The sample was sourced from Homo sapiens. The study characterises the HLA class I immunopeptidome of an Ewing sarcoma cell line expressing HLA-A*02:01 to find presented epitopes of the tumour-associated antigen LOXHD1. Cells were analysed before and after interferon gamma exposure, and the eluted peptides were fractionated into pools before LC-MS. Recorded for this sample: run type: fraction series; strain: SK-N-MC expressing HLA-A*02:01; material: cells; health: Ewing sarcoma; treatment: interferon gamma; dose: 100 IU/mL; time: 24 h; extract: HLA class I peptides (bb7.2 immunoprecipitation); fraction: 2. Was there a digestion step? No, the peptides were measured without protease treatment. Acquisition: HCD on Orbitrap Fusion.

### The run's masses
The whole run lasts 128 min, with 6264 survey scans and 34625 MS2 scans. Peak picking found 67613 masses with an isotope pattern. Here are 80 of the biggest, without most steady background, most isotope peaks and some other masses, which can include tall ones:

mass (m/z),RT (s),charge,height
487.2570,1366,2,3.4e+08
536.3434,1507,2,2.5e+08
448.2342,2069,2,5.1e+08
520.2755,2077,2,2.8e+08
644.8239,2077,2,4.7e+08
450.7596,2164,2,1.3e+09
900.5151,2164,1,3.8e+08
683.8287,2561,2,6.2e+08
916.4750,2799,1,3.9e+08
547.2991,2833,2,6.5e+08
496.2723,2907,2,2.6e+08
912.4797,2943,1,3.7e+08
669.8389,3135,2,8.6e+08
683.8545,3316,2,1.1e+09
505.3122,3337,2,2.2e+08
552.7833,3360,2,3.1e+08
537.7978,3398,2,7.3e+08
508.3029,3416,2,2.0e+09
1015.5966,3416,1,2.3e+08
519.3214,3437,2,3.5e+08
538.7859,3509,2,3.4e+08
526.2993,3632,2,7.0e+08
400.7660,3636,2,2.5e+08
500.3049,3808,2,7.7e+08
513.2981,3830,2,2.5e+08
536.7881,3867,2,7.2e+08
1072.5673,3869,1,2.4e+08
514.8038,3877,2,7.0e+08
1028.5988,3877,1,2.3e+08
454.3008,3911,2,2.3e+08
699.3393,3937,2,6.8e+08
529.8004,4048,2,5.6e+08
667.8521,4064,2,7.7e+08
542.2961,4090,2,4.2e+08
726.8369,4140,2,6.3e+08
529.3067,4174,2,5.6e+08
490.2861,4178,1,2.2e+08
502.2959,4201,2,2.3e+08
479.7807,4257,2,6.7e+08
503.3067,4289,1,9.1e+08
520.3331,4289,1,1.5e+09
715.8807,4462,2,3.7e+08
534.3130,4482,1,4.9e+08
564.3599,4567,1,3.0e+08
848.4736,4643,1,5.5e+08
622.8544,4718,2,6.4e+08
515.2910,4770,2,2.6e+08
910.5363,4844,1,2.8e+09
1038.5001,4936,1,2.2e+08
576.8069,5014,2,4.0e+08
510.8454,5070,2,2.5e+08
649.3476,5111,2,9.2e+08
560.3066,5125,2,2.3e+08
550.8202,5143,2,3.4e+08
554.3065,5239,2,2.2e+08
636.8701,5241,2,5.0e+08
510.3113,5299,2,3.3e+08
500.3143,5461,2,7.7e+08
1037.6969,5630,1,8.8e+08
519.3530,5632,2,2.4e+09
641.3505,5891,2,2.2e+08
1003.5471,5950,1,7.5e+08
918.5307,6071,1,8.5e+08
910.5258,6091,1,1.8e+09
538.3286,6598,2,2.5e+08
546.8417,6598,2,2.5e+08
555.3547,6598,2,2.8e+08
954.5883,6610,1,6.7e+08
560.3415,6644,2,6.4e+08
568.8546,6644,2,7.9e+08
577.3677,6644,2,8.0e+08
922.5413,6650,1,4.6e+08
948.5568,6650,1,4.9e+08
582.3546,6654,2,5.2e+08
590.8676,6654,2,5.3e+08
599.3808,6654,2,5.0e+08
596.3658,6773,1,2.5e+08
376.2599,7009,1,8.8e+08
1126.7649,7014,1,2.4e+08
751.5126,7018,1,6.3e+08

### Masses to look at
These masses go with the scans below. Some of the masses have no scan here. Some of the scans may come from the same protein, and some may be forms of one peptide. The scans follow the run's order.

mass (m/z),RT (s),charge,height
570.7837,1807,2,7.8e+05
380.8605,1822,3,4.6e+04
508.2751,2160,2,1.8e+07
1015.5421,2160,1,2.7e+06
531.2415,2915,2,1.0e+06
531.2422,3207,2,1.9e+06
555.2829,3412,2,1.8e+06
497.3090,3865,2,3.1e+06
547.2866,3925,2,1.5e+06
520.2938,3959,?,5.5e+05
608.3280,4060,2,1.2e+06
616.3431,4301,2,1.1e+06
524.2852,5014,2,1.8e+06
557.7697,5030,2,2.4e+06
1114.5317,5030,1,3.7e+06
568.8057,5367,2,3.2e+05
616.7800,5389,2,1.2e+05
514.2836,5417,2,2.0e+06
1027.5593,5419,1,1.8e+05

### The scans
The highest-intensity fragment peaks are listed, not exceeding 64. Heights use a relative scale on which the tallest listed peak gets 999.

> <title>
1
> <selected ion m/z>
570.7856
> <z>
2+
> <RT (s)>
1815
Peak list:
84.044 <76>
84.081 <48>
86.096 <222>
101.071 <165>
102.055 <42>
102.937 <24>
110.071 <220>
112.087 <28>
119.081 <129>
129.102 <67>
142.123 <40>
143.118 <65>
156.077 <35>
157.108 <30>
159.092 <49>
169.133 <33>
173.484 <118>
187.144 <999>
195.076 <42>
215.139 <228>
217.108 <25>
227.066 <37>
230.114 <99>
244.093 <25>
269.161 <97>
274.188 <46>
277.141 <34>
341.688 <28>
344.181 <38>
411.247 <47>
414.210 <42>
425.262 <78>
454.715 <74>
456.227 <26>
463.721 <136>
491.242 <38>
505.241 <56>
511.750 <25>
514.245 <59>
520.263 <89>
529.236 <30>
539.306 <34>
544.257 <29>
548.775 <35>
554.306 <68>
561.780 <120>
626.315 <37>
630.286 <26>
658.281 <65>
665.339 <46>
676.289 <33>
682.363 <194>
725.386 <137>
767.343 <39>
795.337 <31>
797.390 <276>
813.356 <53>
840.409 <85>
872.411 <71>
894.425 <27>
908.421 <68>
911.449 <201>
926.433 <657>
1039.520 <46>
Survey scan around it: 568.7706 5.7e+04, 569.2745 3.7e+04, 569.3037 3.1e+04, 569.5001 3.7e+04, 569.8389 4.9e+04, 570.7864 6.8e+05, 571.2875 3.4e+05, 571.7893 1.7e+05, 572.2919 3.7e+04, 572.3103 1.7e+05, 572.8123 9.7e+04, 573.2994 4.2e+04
Assignment: TLEDQERHL
Confidence: almost certain
Matched peaks:
269.161	y(2)
425.262	y(3)
554.306	y(4)
682.363	y(5)
341.688	y(5)^2+
797.390	y(6)
926.433	y(7)
463.721	y(7)^2+
1039.520	y(8)
520.263	y(8)^2+
215.139	b(2)
344.181	b(3)
872.411	b(7)
505.241	b(8)^2+
665.339	y(5)-NH3
908.421	y(7)-H2O
454.715	y(7)-H2O^2+
511.750	y(8)-NH3^2+
187.144	a(2)
561.780	parent-H2O^2+
244.093	internal-DQ
414.210	internal-QER
529.236	internal-DQER
84.044	immonium E-H2O
86.096	immonium L/I
101.071	immonium Q
102.055	immonium E
110.071	immonium H
112.087	immonium R-NH3
Apparently also in the isolation window: TQADWQHRV (2+, m/z 570.78): b(2) 230.114, y(2) 274.188, y(3) 411.247, y(4) 539.306, y(5) 725.386, y(6) 840.409, y(7) 911.449

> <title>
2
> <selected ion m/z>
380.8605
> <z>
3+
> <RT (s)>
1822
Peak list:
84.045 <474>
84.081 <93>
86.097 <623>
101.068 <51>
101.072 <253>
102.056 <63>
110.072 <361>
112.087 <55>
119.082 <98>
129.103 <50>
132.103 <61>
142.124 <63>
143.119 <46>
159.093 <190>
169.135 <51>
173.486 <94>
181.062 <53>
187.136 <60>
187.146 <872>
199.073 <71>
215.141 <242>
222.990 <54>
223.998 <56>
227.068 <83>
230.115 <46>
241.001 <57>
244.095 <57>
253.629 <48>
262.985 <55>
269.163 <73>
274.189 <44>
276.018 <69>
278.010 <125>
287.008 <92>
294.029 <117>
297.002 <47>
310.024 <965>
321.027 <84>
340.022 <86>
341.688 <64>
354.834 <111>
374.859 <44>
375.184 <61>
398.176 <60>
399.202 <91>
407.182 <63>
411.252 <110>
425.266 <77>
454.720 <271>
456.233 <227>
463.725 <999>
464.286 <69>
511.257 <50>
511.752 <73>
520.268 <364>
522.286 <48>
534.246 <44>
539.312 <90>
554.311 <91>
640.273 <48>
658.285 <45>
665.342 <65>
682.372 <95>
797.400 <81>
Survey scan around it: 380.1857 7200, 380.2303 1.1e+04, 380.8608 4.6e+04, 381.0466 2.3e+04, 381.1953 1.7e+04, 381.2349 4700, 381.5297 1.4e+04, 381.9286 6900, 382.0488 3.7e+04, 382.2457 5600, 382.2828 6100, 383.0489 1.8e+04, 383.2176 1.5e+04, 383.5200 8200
The same neutral mass as scan 1, in a different charge state and at about the same time. Recurring here: scan 1's y(2), y(3), y(4), y(5), y(5)^2+, y(6), y(7)^2+ and y(8)^2+.
Assignment: TLEDQERHL
Confidence: almost certain
Matched peaks:
132.103	y(1)
269.163	y(2)
425.266	y(3)
554.311	y(4)
682.372	y(5)
341.688	y(5)^2+
797.400	y(6)
399.202	y(6)^2+
463.725	y(7)^2+
520.268	y(8)^2+
215.141	b(2)
665.342	y(5)-NH3
454.720	y(7)-H2O^2+
511.257	y(8)-H2O^2+
511.752	y(8)-NH3^2+
187.146	a(2)
374.859	parent-H2O^3+
375.184	parent-NH3^3+
244.095	internal-DQ
84.045	immonium E-H2O
86.097	immonium L/I
101.072	immonium Q
102.056	immonium E
110.072	immonium H
112.087	immonium R-NH3

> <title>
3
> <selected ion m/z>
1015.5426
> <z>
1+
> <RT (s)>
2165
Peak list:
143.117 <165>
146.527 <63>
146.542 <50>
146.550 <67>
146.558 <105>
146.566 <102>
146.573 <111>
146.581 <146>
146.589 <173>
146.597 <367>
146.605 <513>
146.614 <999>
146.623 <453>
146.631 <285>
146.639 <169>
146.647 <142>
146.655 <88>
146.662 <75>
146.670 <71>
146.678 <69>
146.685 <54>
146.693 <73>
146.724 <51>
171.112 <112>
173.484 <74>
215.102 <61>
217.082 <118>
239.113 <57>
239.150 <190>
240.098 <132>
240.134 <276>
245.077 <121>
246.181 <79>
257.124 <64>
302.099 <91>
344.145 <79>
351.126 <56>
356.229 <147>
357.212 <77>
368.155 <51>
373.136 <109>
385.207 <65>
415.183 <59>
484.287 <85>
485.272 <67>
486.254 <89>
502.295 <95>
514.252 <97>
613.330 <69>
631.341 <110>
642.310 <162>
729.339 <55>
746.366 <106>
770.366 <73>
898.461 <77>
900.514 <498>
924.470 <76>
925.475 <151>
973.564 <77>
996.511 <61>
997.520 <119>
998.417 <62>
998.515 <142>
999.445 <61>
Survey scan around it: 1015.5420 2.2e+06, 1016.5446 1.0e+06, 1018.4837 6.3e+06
Assignment: GLVDEQQKV
Confidence: almost certain
Matched peaks:
246.181	y(2)
502.295	y(4)
631.341	y(5)
746.366	y(6)
171.112	b(2)
385.207	b(4)
514.252	b(5)
642.310	b(6)
770.366	b(7)
898.461	b(8)
356.229	y(3)-H2O
484.287	y(4)-H2O
485.272	y(4)-NH3
613.330	y(5)-H2O
729.339	y(6)-NH3
143.117	a(2)
357.212	a(4)
486.254	a(5)
997.520	parent-H2O
998.515	parent-NH3

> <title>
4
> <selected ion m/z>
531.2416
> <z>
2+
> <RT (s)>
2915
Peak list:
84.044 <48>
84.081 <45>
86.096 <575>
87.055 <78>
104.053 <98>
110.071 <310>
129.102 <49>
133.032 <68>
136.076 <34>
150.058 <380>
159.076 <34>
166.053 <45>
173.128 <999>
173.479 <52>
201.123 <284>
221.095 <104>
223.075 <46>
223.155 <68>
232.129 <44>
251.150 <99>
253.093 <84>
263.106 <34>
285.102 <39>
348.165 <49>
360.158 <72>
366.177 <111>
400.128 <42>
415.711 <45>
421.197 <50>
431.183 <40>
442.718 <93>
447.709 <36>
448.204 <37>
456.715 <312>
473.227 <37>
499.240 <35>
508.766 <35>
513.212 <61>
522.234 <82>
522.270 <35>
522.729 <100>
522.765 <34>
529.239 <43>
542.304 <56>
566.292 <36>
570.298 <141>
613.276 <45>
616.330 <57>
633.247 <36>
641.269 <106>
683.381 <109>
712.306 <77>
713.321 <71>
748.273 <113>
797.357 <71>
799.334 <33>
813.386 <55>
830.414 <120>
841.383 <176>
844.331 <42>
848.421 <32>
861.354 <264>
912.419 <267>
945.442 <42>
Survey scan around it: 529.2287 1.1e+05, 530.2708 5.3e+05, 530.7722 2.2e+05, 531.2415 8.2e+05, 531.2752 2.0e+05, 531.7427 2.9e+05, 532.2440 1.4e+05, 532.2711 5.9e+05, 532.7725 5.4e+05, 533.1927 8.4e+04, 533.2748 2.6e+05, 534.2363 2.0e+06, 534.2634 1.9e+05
Assignment: SLLDHM(ox)QAM
Confidence: almost certain
Matched peaks:
150.058	y(1)
221.095	y(2)
633.247	y(5)
748.273	y(6)
861.354	y(7)
431.183	y(7)^2+
201.123	b(2)
566.292	b(5)
713.321	b(6)
841.383	b(7)
421.197	b(7)^2+
912.419	b(8)
456.715	b(8)^2+
797.357	y(7)-CH4SO
844.331	y(7)-NH3
348.165	b(6)-H2O^2+
848.421	b(8)-CH4SO
447.709	b(8)-H2O^2+
448.204	b(8)-NH3^2+
173.128	a(2)
813.386	a(7)
499.240	parent-CH4SO^2+
522.234	parent-H2O^2+
522.729	parent-NH3^2+
253.093	internal-DH
285.102	internal-HM(ox)
366.177	internal-LDH
400.128	internal-DHM(ox)
513.212	internal-LDHM(ox)
84.044	immonium Q-NH3
86.096	immonium L/I
104.053	immonium M
110.071	immonium H

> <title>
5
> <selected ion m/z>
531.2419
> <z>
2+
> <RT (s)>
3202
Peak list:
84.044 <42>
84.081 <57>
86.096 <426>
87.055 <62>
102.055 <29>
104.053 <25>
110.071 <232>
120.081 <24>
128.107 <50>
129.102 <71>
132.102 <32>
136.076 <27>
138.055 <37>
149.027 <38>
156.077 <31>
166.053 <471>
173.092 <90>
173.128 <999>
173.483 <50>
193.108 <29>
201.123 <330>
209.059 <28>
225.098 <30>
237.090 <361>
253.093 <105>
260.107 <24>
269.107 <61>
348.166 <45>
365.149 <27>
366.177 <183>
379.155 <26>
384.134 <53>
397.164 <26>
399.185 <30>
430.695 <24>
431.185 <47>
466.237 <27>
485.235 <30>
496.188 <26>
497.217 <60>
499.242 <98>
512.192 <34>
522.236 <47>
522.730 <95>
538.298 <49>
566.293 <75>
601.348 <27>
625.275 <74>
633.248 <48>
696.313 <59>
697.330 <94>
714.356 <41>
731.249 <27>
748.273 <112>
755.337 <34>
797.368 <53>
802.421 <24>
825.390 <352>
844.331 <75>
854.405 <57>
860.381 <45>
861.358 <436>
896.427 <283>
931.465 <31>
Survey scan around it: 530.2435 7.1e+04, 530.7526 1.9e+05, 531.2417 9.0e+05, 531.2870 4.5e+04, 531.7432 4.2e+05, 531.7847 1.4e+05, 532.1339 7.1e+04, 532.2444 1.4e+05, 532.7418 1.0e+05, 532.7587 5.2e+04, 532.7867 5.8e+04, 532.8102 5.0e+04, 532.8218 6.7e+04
Same precursor as scan 4, but 5 min later. A modification may sit on another residue here, which would move the fragments between the two sites. Recurring here: scan 4's b(2), b(5), y(5), y(6), y(7) and y(7)^2+.
Assignment: SLLDHMQAM(ox)
Confidence: almost certain
Matched peaks:
166.053	y(1)
237.090	y(2)
365.149	y(3)
496.188	y(4)
633.248	y(5)
748.273	y(6)
861.358	y(7)
431.185	y(7)^2+
201.123	b(2)
566.293	b(5)
697.330	b(6)
825.390	b(7)
896.427	b(8)
102.055	y(1)-CH4SO
173.092	y(2)-CH4SO
731.249	y(6)-NH3
844.331	y(7)-NH3
399.185	y(7)-CH4SO^2+
173.128	a(2)
538.298	a(5)
499.242	parent-CH4SO^2+
522.236	parent-H2O^2+
522.730	parent-NH3^2+
225.098	internal-DH-CO
253.093	internal-DH
260.107	internal-MQ
269.107	internal-HM
366.177	internal-LDH
384.134	internal-DHM
397.164	internal-HMQ
497.217	internal-LDHM
512.192	internal-DHMQ
84.044	immonium Q-NH3
86.096	immonium L/I
104.053	immonium M
110.071	immonium H

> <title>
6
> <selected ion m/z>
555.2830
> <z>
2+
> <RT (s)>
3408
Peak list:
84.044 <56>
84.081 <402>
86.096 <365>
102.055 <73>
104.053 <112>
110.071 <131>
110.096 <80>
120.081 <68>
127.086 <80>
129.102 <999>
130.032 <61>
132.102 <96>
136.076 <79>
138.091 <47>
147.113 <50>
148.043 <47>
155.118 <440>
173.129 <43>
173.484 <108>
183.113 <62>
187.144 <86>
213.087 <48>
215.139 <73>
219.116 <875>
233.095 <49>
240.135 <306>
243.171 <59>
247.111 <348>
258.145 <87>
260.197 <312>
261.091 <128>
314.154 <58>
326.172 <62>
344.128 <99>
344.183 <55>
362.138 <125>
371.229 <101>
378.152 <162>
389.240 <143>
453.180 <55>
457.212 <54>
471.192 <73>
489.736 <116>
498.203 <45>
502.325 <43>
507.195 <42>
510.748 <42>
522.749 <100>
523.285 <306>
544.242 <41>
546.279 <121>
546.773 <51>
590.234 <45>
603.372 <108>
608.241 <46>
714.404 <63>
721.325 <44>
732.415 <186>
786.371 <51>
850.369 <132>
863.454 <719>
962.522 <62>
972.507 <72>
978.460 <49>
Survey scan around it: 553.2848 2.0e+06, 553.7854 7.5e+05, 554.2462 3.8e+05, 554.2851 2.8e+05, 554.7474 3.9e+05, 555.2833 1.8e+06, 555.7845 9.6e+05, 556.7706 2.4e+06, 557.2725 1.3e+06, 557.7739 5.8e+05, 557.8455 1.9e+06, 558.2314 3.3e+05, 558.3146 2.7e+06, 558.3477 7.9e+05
Assignment: M(ox)VMETIEKI
Confidence: almost certain
Matched peaks:
132.102	y(1)
260.197	y(2)
389.240	y(3)
502.325	y(4)
603.372	y(5)
732.415	y(6)
863.454	y(7)
962.522	y(8)
247.111	b(2)
378.152	b(3)
507.195	b(4)
608.241	b(5)
721.325	b(6)
850.369	b(7)
978.460	b(8)
489.736	b(8)^2+
243.171	y(2)-NH3
371.229	y(3)-H2O
714.404	y(6)-H2O
183.113	b(2)-CH4SO
314.154	b(3)-CH4SO
544.242	b(5)-CH4SO
590.234	b(5)-H2O
786.371	b(7)-CH4SO
219.116	a(2)
523.285	parent-CH4SO^2+
546.279	parent-H2O^2+
546.773	parent-NH3^2+
187.144	internal-TI-CO
215.139	internal-TI
233.095	internal-ME-CO
240.135	internal-EK-H2O
258.145	internal-EK
261.091	internal-ME
326.172	internal-ETI-H2O
344.128	internal-MET-H2O
344.183	internal-ETI
362.138	internal-MET
84.044	immonium E-H2O
84.081	immonium K-NH3
86.096	immonium L/I
102.055	immonium E
104.053	immonium M

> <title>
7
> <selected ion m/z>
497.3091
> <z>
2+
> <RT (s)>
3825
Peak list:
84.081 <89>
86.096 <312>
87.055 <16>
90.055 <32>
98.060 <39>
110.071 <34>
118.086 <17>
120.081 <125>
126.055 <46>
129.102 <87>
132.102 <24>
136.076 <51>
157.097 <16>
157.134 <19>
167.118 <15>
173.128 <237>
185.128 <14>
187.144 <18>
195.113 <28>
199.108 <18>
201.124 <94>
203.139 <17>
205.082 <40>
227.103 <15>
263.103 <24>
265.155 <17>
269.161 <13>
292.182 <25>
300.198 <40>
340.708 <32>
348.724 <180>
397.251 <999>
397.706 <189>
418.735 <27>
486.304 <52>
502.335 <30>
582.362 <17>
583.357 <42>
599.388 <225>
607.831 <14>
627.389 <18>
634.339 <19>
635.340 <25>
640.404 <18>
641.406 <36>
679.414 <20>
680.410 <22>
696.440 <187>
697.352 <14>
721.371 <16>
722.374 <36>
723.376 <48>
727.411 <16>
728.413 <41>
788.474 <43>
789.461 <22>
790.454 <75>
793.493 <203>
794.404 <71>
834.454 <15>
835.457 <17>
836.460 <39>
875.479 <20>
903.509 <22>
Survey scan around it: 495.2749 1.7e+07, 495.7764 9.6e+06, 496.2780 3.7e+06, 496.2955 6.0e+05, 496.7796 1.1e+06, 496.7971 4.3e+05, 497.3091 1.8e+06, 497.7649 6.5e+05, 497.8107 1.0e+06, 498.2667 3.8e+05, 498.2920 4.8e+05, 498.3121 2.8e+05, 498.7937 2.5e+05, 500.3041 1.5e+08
Assignment: SLPPPTLRI
Confidence: almost certain
Matched peaks:
132.102	y(1)
502.335	y(4)
599.388	y(5)
300.198	y(5)^2+
696.440	y(6)
348.724	y(6)^2+
793.493	y(7)
397.251	y(7)^2+
201.124	b(2)
582.362	y(5)-NH3
679.414	y(6)-NH3
173.128	a(2)
167.118	internal-PP-CO
195.113	internal-PP
199.108	internal-PT
86.096	immonium L/I

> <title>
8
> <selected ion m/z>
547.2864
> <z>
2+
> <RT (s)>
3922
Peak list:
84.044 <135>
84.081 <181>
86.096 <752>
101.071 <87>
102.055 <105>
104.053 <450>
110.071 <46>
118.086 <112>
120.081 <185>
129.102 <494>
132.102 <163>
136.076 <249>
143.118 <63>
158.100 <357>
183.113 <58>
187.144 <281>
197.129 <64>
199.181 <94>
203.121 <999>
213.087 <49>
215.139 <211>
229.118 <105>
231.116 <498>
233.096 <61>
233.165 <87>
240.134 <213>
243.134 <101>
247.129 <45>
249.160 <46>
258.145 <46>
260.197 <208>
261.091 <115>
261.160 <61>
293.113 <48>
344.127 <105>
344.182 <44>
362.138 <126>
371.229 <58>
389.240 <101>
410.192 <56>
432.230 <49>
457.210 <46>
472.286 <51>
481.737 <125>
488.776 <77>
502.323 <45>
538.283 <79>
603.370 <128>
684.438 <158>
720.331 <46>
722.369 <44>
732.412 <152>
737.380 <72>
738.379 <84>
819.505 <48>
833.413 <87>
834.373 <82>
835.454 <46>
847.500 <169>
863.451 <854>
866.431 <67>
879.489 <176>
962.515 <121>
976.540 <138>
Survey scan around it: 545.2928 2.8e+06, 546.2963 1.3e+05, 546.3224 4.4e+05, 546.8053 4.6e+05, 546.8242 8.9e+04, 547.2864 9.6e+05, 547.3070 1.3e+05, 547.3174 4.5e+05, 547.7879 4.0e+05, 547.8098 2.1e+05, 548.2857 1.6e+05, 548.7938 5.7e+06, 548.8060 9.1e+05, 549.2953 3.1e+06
Against scan 6, this peptide measures about 15.99 Da lighter. The peaks in common include scan 6's y(1), y(2), y(3), y(4), y(5), y(6), y(7) and y(8). Moved by the same mass, divided by the ion's charge: scan 6's b(2) to 231.116, b(7) to 834.373, b(8)^2+ to 481.737.
Assignment: MVMETIEKI
Confidence: almost certain
Matched peaks:
132.102	y(1)
260.197	y(2)
389.240	y(3)
502.323	y(4)
603.370	y(5)
732.412	y(6)
863.451	y(7)
432.230	y(7)^2+
962.515	y(8)
231.116	b(2)
834.373	b(7)
481.737	b(8)^2+
371.229	y(3)-H2O
203.121	a(2)
538.283	parent-H2O^2+
233.096	internal-ME-CO
240.134	internal-EK-H2O
243.134	internal-IE
258.145	internal-EK
261.091	internal-ME
344.127	internal-MET-H2O
344.182	internal-ETI
362.138	internal-MET
84.044	immonium E-H2O
84.081	immonium K-NH3
86.096	immonium L/I
102.055	immonium E
104.053	immonium M
Apparently also in the isolation window: TITRVLYEV (2+, m/z 547.32): y(1) 118.086, b(2) 215.139, y(2) 247.129, y(3) 410.192, b(4) 472.286, b(6) 684.438, b(7) 847.500, y(7) 879.489, b(8) 976.540

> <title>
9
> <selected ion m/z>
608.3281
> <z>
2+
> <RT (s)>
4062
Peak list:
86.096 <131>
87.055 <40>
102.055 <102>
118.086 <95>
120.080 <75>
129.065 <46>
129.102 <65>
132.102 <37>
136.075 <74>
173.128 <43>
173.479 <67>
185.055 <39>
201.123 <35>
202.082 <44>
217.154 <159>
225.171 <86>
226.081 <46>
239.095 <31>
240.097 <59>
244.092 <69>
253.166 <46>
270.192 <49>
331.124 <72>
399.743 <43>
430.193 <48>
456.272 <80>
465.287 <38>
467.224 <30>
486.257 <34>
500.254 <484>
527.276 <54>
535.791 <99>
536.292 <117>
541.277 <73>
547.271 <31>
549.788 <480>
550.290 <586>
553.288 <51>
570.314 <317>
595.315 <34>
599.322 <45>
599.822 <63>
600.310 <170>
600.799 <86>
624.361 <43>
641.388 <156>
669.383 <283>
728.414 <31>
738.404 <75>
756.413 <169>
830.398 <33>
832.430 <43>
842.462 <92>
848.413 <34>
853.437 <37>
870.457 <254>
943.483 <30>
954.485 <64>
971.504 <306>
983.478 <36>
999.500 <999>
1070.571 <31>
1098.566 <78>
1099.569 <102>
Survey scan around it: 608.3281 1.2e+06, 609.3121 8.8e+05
Assignment: RLWNVSNEVV
Confidence: almost certain
Matched peaks:
118.086	y(1)
217.154	y(2)
547.271	y(5)
270.192	b(2)
456.272	b(3)
570.314	b(4)
669.383	b(5)
756.413	b(6)
870.457	b(7)
999.500	b(8)
500.254	b(8)^2+
1098.566	b(9)
549.788	b(9)^2+
253.166	b(2)-NH3
553.288	b(4)-NH3
738.404	b(6)-H2O
853.437	b(7)-NH3
541.277	b(9)-NH3^2+
641.388	a(5)
728.414	a(6)
842.462	a(7)
971.504	a(8)
1070.571	a(9)
599.322	parent-H2O^2+
202.082	internal-SN
226.081	internal-NE-H2O
244.092	internal-NE
331.124	internal-SNE
430.193	internal-VSNE
86.096	immonium L/I
87.055	immonium N
102.055	immonium E
550.290	b(9)^2+ isotope
599.822	parent-H2O^2+ isotope
1099.569	b(9) isotope

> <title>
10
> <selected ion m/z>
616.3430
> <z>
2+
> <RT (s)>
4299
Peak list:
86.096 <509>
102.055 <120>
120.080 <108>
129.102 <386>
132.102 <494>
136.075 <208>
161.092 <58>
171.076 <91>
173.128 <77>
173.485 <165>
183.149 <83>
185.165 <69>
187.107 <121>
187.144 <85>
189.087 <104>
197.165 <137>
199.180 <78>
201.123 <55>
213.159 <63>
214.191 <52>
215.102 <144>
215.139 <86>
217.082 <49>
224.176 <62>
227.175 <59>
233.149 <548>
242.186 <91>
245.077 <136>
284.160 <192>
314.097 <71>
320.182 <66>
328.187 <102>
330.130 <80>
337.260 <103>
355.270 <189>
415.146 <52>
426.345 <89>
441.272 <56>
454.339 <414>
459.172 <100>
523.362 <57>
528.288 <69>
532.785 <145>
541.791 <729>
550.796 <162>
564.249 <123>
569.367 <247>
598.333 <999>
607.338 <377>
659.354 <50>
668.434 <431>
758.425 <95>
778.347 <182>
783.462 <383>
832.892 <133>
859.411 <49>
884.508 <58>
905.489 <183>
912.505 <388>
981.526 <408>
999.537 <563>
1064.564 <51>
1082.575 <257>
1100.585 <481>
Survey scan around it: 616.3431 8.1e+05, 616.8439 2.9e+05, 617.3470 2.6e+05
Assignment: KLLVDVDESTL
Confidence: almost certain
Matched peaks:
132.102	y(1)
233.149	y(2)
320.182	y(3)
564.249	y(5)
778.347	y(7)
242.186	b(2)
355.270	b(3)
454.339	b(4)
569.367	b(5)
668.434	b(6)
783.462	b(7)
912.505	b(8)
999.537	b(9)
1100.585	b(10)
550.796	b(10)^2+
215.139	y(2)-H2O
859.411	y(8)-H2O
224.176	b(2)-H2O
337.260	b(3)-H2O
981.526	b(9)-H2O
1082.575	b(10)-H2O
541.791	b(10)-H2O^2+
214.191	a(2)
426.345	a(4)
884.508	a(8)
607.338	parent-H2O^2+
161.092	internal-ST-CO
171.076	internal-ST-H2O
185.165	internal-LV-CO
187.107	internal-VD-CO
189.087	internal-ST
199.180	internal-LL-CO
213.159	internal-LV
215.102	internal-VD
217.082	internal-ES
227.175	internal-LL
245.077	internal-DE
328.187	internal-LVD
330.130	internal-DVD
441.272	internal-LLVD
459.172	internal-DVDE
86.096	immonium L/I
102.055	immonium E

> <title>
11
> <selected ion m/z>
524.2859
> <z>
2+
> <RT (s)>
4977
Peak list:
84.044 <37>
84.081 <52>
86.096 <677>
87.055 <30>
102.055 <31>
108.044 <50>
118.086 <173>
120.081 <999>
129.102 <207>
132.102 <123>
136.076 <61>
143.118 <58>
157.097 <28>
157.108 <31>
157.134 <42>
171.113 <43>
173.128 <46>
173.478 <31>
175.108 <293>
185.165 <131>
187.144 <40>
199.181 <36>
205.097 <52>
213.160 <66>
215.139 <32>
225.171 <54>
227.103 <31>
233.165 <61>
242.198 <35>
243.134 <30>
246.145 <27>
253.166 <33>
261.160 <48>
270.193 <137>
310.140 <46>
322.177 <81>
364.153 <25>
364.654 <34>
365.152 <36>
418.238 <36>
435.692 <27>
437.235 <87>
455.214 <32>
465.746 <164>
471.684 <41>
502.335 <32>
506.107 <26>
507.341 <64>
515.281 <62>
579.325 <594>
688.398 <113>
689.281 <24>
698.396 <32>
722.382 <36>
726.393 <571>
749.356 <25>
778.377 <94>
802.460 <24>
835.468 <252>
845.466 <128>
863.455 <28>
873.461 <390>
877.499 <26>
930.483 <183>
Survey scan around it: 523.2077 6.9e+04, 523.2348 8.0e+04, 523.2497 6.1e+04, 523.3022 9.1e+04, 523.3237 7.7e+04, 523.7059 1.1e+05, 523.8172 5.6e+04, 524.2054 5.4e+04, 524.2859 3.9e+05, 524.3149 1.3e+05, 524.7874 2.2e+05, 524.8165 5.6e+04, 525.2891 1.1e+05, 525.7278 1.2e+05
Assignment: RLPPDFFGV
Confidence: almost certain
Matched peaks:
118.086	y(1)
175.108	y(2)
322.177	y(3)
778.377	y(7)
270.193	b(2)
579.325	b(5)
726.393	b(6)
873.461	b(7)
437.235	b(7)^2+
930.483	b(8)
465.746	b(8)^2+
157.097	y(2)-H2O
253.166	b(2)-NH3
242.198	a(2)
698.396	a(6)
845.466	a(7)
515.281	parent-H2O^2+
205.097	internal-FG
310.140	internal-PPD
86.096	immonium L/I
120.081	immonium F

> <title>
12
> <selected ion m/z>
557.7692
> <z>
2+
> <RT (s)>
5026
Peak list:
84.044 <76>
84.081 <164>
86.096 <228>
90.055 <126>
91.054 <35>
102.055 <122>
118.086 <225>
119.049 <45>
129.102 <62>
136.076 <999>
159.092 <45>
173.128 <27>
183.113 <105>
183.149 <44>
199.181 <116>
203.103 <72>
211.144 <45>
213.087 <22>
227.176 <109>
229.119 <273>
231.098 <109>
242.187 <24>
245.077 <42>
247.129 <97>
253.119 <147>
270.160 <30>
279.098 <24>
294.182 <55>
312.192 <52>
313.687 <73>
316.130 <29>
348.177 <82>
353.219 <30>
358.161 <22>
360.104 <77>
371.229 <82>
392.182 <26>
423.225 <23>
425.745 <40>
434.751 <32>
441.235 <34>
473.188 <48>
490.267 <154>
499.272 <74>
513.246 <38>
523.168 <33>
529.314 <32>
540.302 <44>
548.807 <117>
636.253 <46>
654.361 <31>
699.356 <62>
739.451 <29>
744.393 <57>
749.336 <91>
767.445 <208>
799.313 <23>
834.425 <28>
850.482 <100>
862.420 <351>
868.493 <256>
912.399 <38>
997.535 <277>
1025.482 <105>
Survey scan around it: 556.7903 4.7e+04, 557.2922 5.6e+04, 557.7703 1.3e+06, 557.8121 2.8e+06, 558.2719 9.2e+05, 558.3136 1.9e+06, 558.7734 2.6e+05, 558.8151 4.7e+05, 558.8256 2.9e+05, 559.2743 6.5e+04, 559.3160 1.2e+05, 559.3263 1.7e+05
Assignment: LLIDEDYYA
Confidence: almost certain
Matched peaks:
90.055	y(1)
253.119	y(2)
227.176	b(2)
699.356	b(6)
862.420	b(7)
1025.482	b(8)
199.181	a(2)
834.425	a(7)
358.161	internal-IDE
360.104	internal-DED
473.188	internal-IDED
523.168	internal-DEDY
84.044	immonium E-H2O
86.096	immonium L/I
102.055	immonium E
136.076	immonium Y

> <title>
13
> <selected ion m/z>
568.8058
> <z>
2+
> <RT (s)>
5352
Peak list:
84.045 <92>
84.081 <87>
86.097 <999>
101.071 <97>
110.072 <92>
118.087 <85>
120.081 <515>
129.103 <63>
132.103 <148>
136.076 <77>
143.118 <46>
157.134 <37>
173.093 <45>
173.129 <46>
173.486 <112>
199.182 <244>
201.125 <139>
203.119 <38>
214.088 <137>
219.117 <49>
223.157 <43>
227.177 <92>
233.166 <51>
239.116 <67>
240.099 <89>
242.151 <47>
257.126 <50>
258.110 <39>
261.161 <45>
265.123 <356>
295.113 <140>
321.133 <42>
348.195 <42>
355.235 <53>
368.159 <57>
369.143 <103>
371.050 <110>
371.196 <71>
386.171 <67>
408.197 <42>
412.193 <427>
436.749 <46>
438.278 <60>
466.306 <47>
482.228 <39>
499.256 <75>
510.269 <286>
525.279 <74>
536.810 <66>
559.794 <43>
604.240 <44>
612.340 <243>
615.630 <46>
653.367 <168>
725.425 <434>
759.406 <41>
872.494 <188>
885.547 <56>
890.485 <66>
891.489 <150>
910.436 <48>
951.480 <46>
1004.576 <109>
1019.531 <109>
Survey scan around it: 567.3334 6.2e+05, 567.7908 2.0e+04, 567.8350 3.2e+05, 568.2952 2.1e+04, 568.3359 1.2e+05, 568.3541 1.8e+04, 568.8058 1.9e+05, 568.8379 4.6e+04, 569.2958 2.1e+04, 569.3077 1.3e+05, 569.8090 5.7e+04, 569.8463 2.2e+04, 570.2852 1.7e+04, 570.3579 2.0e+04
Assignment: LIQQEIFM(ox)V
Confidence: almost certain
Matched peaks:
118.087	y(1)
265.123	y(2)
412.193	y(3)
525.279	y(4)
910.436	y(7)
227.177	b(2)
355.235	b(3)
612.340	b(5)
725.425	b(6)
872.494	b(7)
1019.531	b(8)
201.125	y(2)-CH4SO
348.195	y(3)-CH4SO
199.182	a(2)
536.810	parent-CH4SO^2+
233.166	internal-IF-CO
240.099	internal-QE-H2O
242.151	internal-IQ
257.126	internal-QQ
258.110	internal-QE
261.161	internal-IF
295.113	internal-FM(ox)
368.159	internal-QQE-H2O
371.196	internal-QEI
386.171	internal-QQE
408.197	internal-IFM(ox)
499.256	internal-IQQE
84.045	immonium E-H2O
86.097	immonium L/I
101.071	immonium Q
120.081	immonium F

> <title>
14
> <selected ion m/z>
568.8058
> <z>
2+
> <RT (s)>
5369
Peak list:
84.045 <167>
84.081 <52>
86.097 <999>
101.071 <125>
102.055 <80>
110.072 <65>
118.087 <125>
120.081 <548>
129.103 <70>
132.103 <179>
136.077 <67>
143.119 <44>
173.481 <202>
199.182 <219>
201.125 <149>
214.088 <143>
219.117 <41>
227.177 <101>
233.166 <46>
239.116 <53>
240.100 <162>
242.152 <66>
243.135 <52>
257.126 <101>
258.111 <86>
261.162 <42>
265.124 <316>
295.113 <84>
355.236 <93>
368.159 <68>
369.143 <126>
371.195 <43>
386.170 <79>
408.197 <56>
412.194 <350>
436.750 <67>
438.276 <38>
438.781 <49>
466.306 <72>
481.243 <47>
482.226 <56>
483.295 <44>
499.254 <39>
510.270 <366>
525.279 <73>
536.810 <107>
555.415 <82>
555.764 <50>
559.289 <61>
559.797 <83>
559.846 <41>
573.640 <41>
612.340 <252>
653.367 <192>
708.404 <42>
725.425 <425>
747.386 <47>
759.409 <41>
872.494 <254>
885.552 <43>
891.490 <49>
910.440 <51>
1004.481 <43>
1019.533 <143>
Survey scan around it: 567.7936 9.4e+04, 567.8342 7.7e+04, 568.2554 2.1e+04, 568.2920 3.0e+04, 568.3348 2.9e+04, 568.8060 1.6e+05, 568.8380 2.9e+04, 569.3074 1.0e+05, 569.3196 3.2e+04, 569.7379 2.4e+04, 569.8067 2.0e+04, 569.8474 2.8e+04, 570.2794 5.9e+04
The same precursor as scan 13 and at about the same time. The peaks in common include that scan's b(6), b(7), b(8), y(1), y(2), y(3), y(4) and y(7).
Assignment: LIQQEIFM(ox)V
Confidence: almost certain
Matched peaks:
118.087	y(1)
265.124	y(2)
412.194	y(3)
525.279	y(4)
910.440	y(7)
227.177	b(2)
355.236	b(3)
483.295	b(4)
612.340	b(5)
725.425	b(6)
872.494	b(7)
1019.533	b(8)
201.125	y(2)-CH4SO
708.404	b(6)-NH3
199.182	a(2)
536.810	parent-CH4SO^2+
233.166	internal-IF-CO
240.100	internal-QE-H2O
242.152	internal-IQ
243.135	internal-EI
257.126	internal-QQ
258.111	internal-QE
261.162	internal-IF
295.113	internal-FM(ox)
368.159	internal-QQE-H2O
371.195	internal-QEI
386.170	internal-QQE
408.197	internal-IFM(ox)
499.254	internal-IQQE
84.045	immonium E-H2O
86.097	immonium L/I
101.071	immonium Q
102.055	immonium E
120.081	immonium F

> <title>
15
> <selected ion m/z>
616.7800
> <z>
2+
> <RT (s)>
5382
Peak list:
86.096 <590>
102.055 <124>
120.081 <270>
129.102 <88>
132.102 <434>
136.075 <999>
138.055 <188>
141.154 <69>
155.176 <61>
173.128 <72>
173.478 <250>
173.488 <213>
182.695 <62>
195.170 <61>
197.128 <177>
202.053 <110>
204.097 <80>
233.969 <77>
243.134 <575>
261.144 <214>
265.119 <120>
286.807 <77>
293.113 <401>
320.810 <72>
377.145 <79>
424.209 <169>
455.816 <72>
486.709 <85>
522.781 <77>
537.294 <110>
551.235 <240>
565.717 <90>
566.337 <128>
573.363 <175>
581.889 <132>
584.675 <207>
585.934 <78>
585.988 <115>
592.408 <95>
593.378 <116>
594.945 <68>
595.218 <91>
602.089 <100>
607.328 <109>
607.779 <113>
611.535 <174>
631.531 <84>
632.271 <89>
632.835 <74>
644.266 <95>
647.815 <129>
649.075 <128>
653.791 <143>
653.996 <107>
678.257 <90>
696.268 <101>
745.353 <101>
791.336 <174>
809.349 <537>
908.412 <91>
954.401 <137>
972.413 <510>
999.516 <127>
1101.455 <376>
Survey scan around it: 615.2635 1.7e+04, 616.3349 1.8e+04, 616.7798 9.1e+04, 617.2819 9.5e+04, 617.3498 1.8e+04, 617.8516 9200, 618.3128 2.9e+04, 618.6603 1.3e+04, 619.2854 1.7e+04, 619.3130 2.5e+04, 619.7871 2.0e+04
Assignment: AM(ox)FGGDTLYEL
Confidence: almost certain
Matched peaks:
132.102	y(1)
261.144	y(2)
424.209	y(3)
537.294	y(4)
595.218	b(6)
696.268	b(7)
809.349	b(8)
972.413	b(9)
1101.455	b(10)
243.134	y(2)-H2O
632.271	b(7)-CH4SO
678.257	b(7)-H2O
745.353	b(8)-CH4SO
791.336	b(8)-H2O
908.412	b(9)-CH4SO
954.401	b(9)-H2O
607.779	parent-H2O^2+
265.119	internal-YE-CO
293.113	internal-YE
377.145	internal-FGGD
86.096	immonium L/I
102.055	immonium E
120.081	immonium F
136.075	immonium Y

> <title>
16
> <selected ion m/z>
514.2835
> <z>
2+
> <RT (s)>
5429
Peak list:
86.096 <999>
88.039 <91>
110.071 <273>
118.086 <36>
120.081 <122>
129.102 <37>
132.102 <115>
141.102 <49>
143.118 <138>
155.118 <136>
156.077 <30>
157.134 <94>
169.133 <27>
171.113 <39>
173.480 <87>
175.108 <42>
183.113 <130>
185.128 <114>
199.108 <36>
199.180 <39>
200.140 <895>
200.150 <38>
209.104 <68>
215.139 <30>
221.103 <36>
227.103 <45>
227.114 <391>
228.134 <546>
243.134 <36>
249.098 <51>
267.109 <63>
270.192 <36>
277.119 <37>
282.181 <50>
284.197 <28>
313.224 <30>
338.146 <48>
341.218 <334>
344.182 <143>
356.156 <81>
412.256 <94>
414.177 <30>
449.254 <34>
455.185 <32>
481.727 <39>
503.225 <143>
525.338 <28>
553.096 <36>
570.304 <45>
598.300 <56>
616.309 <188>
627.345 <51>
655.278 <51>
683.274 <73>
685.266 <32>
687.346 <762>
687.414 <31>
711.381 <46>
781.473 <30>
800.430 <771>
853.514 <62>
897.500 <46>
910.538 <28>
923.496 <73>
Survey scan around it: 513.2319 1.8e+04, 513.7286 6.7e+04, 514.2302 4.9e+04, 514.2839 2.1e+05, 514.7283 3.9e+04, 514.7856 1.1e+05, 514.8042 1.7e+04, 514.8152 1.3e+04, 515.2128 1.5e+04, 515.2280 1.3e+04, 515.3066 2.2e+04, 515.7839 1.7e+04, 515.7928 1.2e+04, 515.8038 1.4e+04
Assignment: NLIALFEHA
Confidence: almost certain
Matched peaks:
227.114	y(2)
356.156	y(3)
503.225	y(4)
616.309	y(5)
687.346	y(6)
800.430	y(7)
228.134	b(2)
341.218	b(3)
412.256	b(4)
525.338	b(5)
209.104	y(2)-H2O
338.146	y(3)-H2O
598.300	y(5)-H2O
200.140	a(2)
313.224	a(3)
157.134	internal-IA-CO
185.128	internal-IA
249.098	internal-EH-H2O
267.109	internal-EH
277.119	internal-FE
414.177	internal-FEH
86.096	immonium L/I
110.071	immonium H
120.081	immonium F

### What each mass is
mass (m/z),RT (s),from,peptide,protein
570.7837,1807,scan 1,TLEDQERHL,SF3B1
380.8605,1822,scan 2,TLEDQERHL,SF3B1
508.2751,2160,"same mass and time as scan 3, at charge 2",GLVDEQQKV,SF3B1
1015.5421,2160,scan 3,GLVDEQQKV,SF3B1
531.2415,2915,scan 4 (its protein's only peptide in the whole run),SLLDHM(ox)QAM,TUBGCP3 (rests on one peptide)
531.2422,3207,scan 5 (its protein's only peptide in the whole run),SLLDHMQAM(ox),TUBGCP3 (rests on one peptide)
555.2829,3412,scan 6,M(ox)VMETIEKI,SF3B1
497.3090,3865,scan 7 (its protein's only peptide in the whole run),SLPPPTLRI,PEX39 (rests on one peptide)
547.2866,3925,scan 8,MVMETIEKI,SF3B1
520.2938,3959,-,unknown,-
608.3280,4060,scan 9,RLWNVSNEVV,WDR24
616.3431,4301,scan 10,KLLVDVDESTL,SF3B1
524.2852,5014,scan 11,RLPPDFFGV,WDR24
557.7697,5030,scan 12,LLIDEDYYA,SF3B1
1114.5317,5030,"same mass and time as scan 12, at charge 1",LLIDEDYYA,SF3B1
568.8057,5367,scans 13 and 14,LIQQEIFM(ox)V,MAP4K5
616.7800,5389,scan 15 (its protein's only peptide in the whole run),AM(ox)FGGDTLYEL,NDUFAF5 (rests on one peptide)
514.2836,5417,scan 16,NLIALFEHA,MAP4K5
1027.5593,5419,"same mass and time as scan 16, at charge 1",NLIALFEHA,MAP4K5

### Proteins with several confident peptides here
- Scans 1, 2, 3, 6, 8, 10 and 12: 5 peptides of Splicing factor 3B subunit 1 (SF3B1, O75533). These scans cover residues 477-487, 543-551, 581-589, 693-701 and 867-875 of its 1304 residues.
- Scans 9 and 11: 2 peptides of GATOR2 complex protein WDR24 (WDR24, Q96S15). These scans cover residues 627-635 and 688-697 of its 790 residues.
- Scans 13, 14 and 16: 2 peptides of Mitogen-activated protein kinase kinase kinase kinase 5 (MAP4K5, Q9Y4K4). These scans cover residues 61-69 and 579-587 of its 846 residues.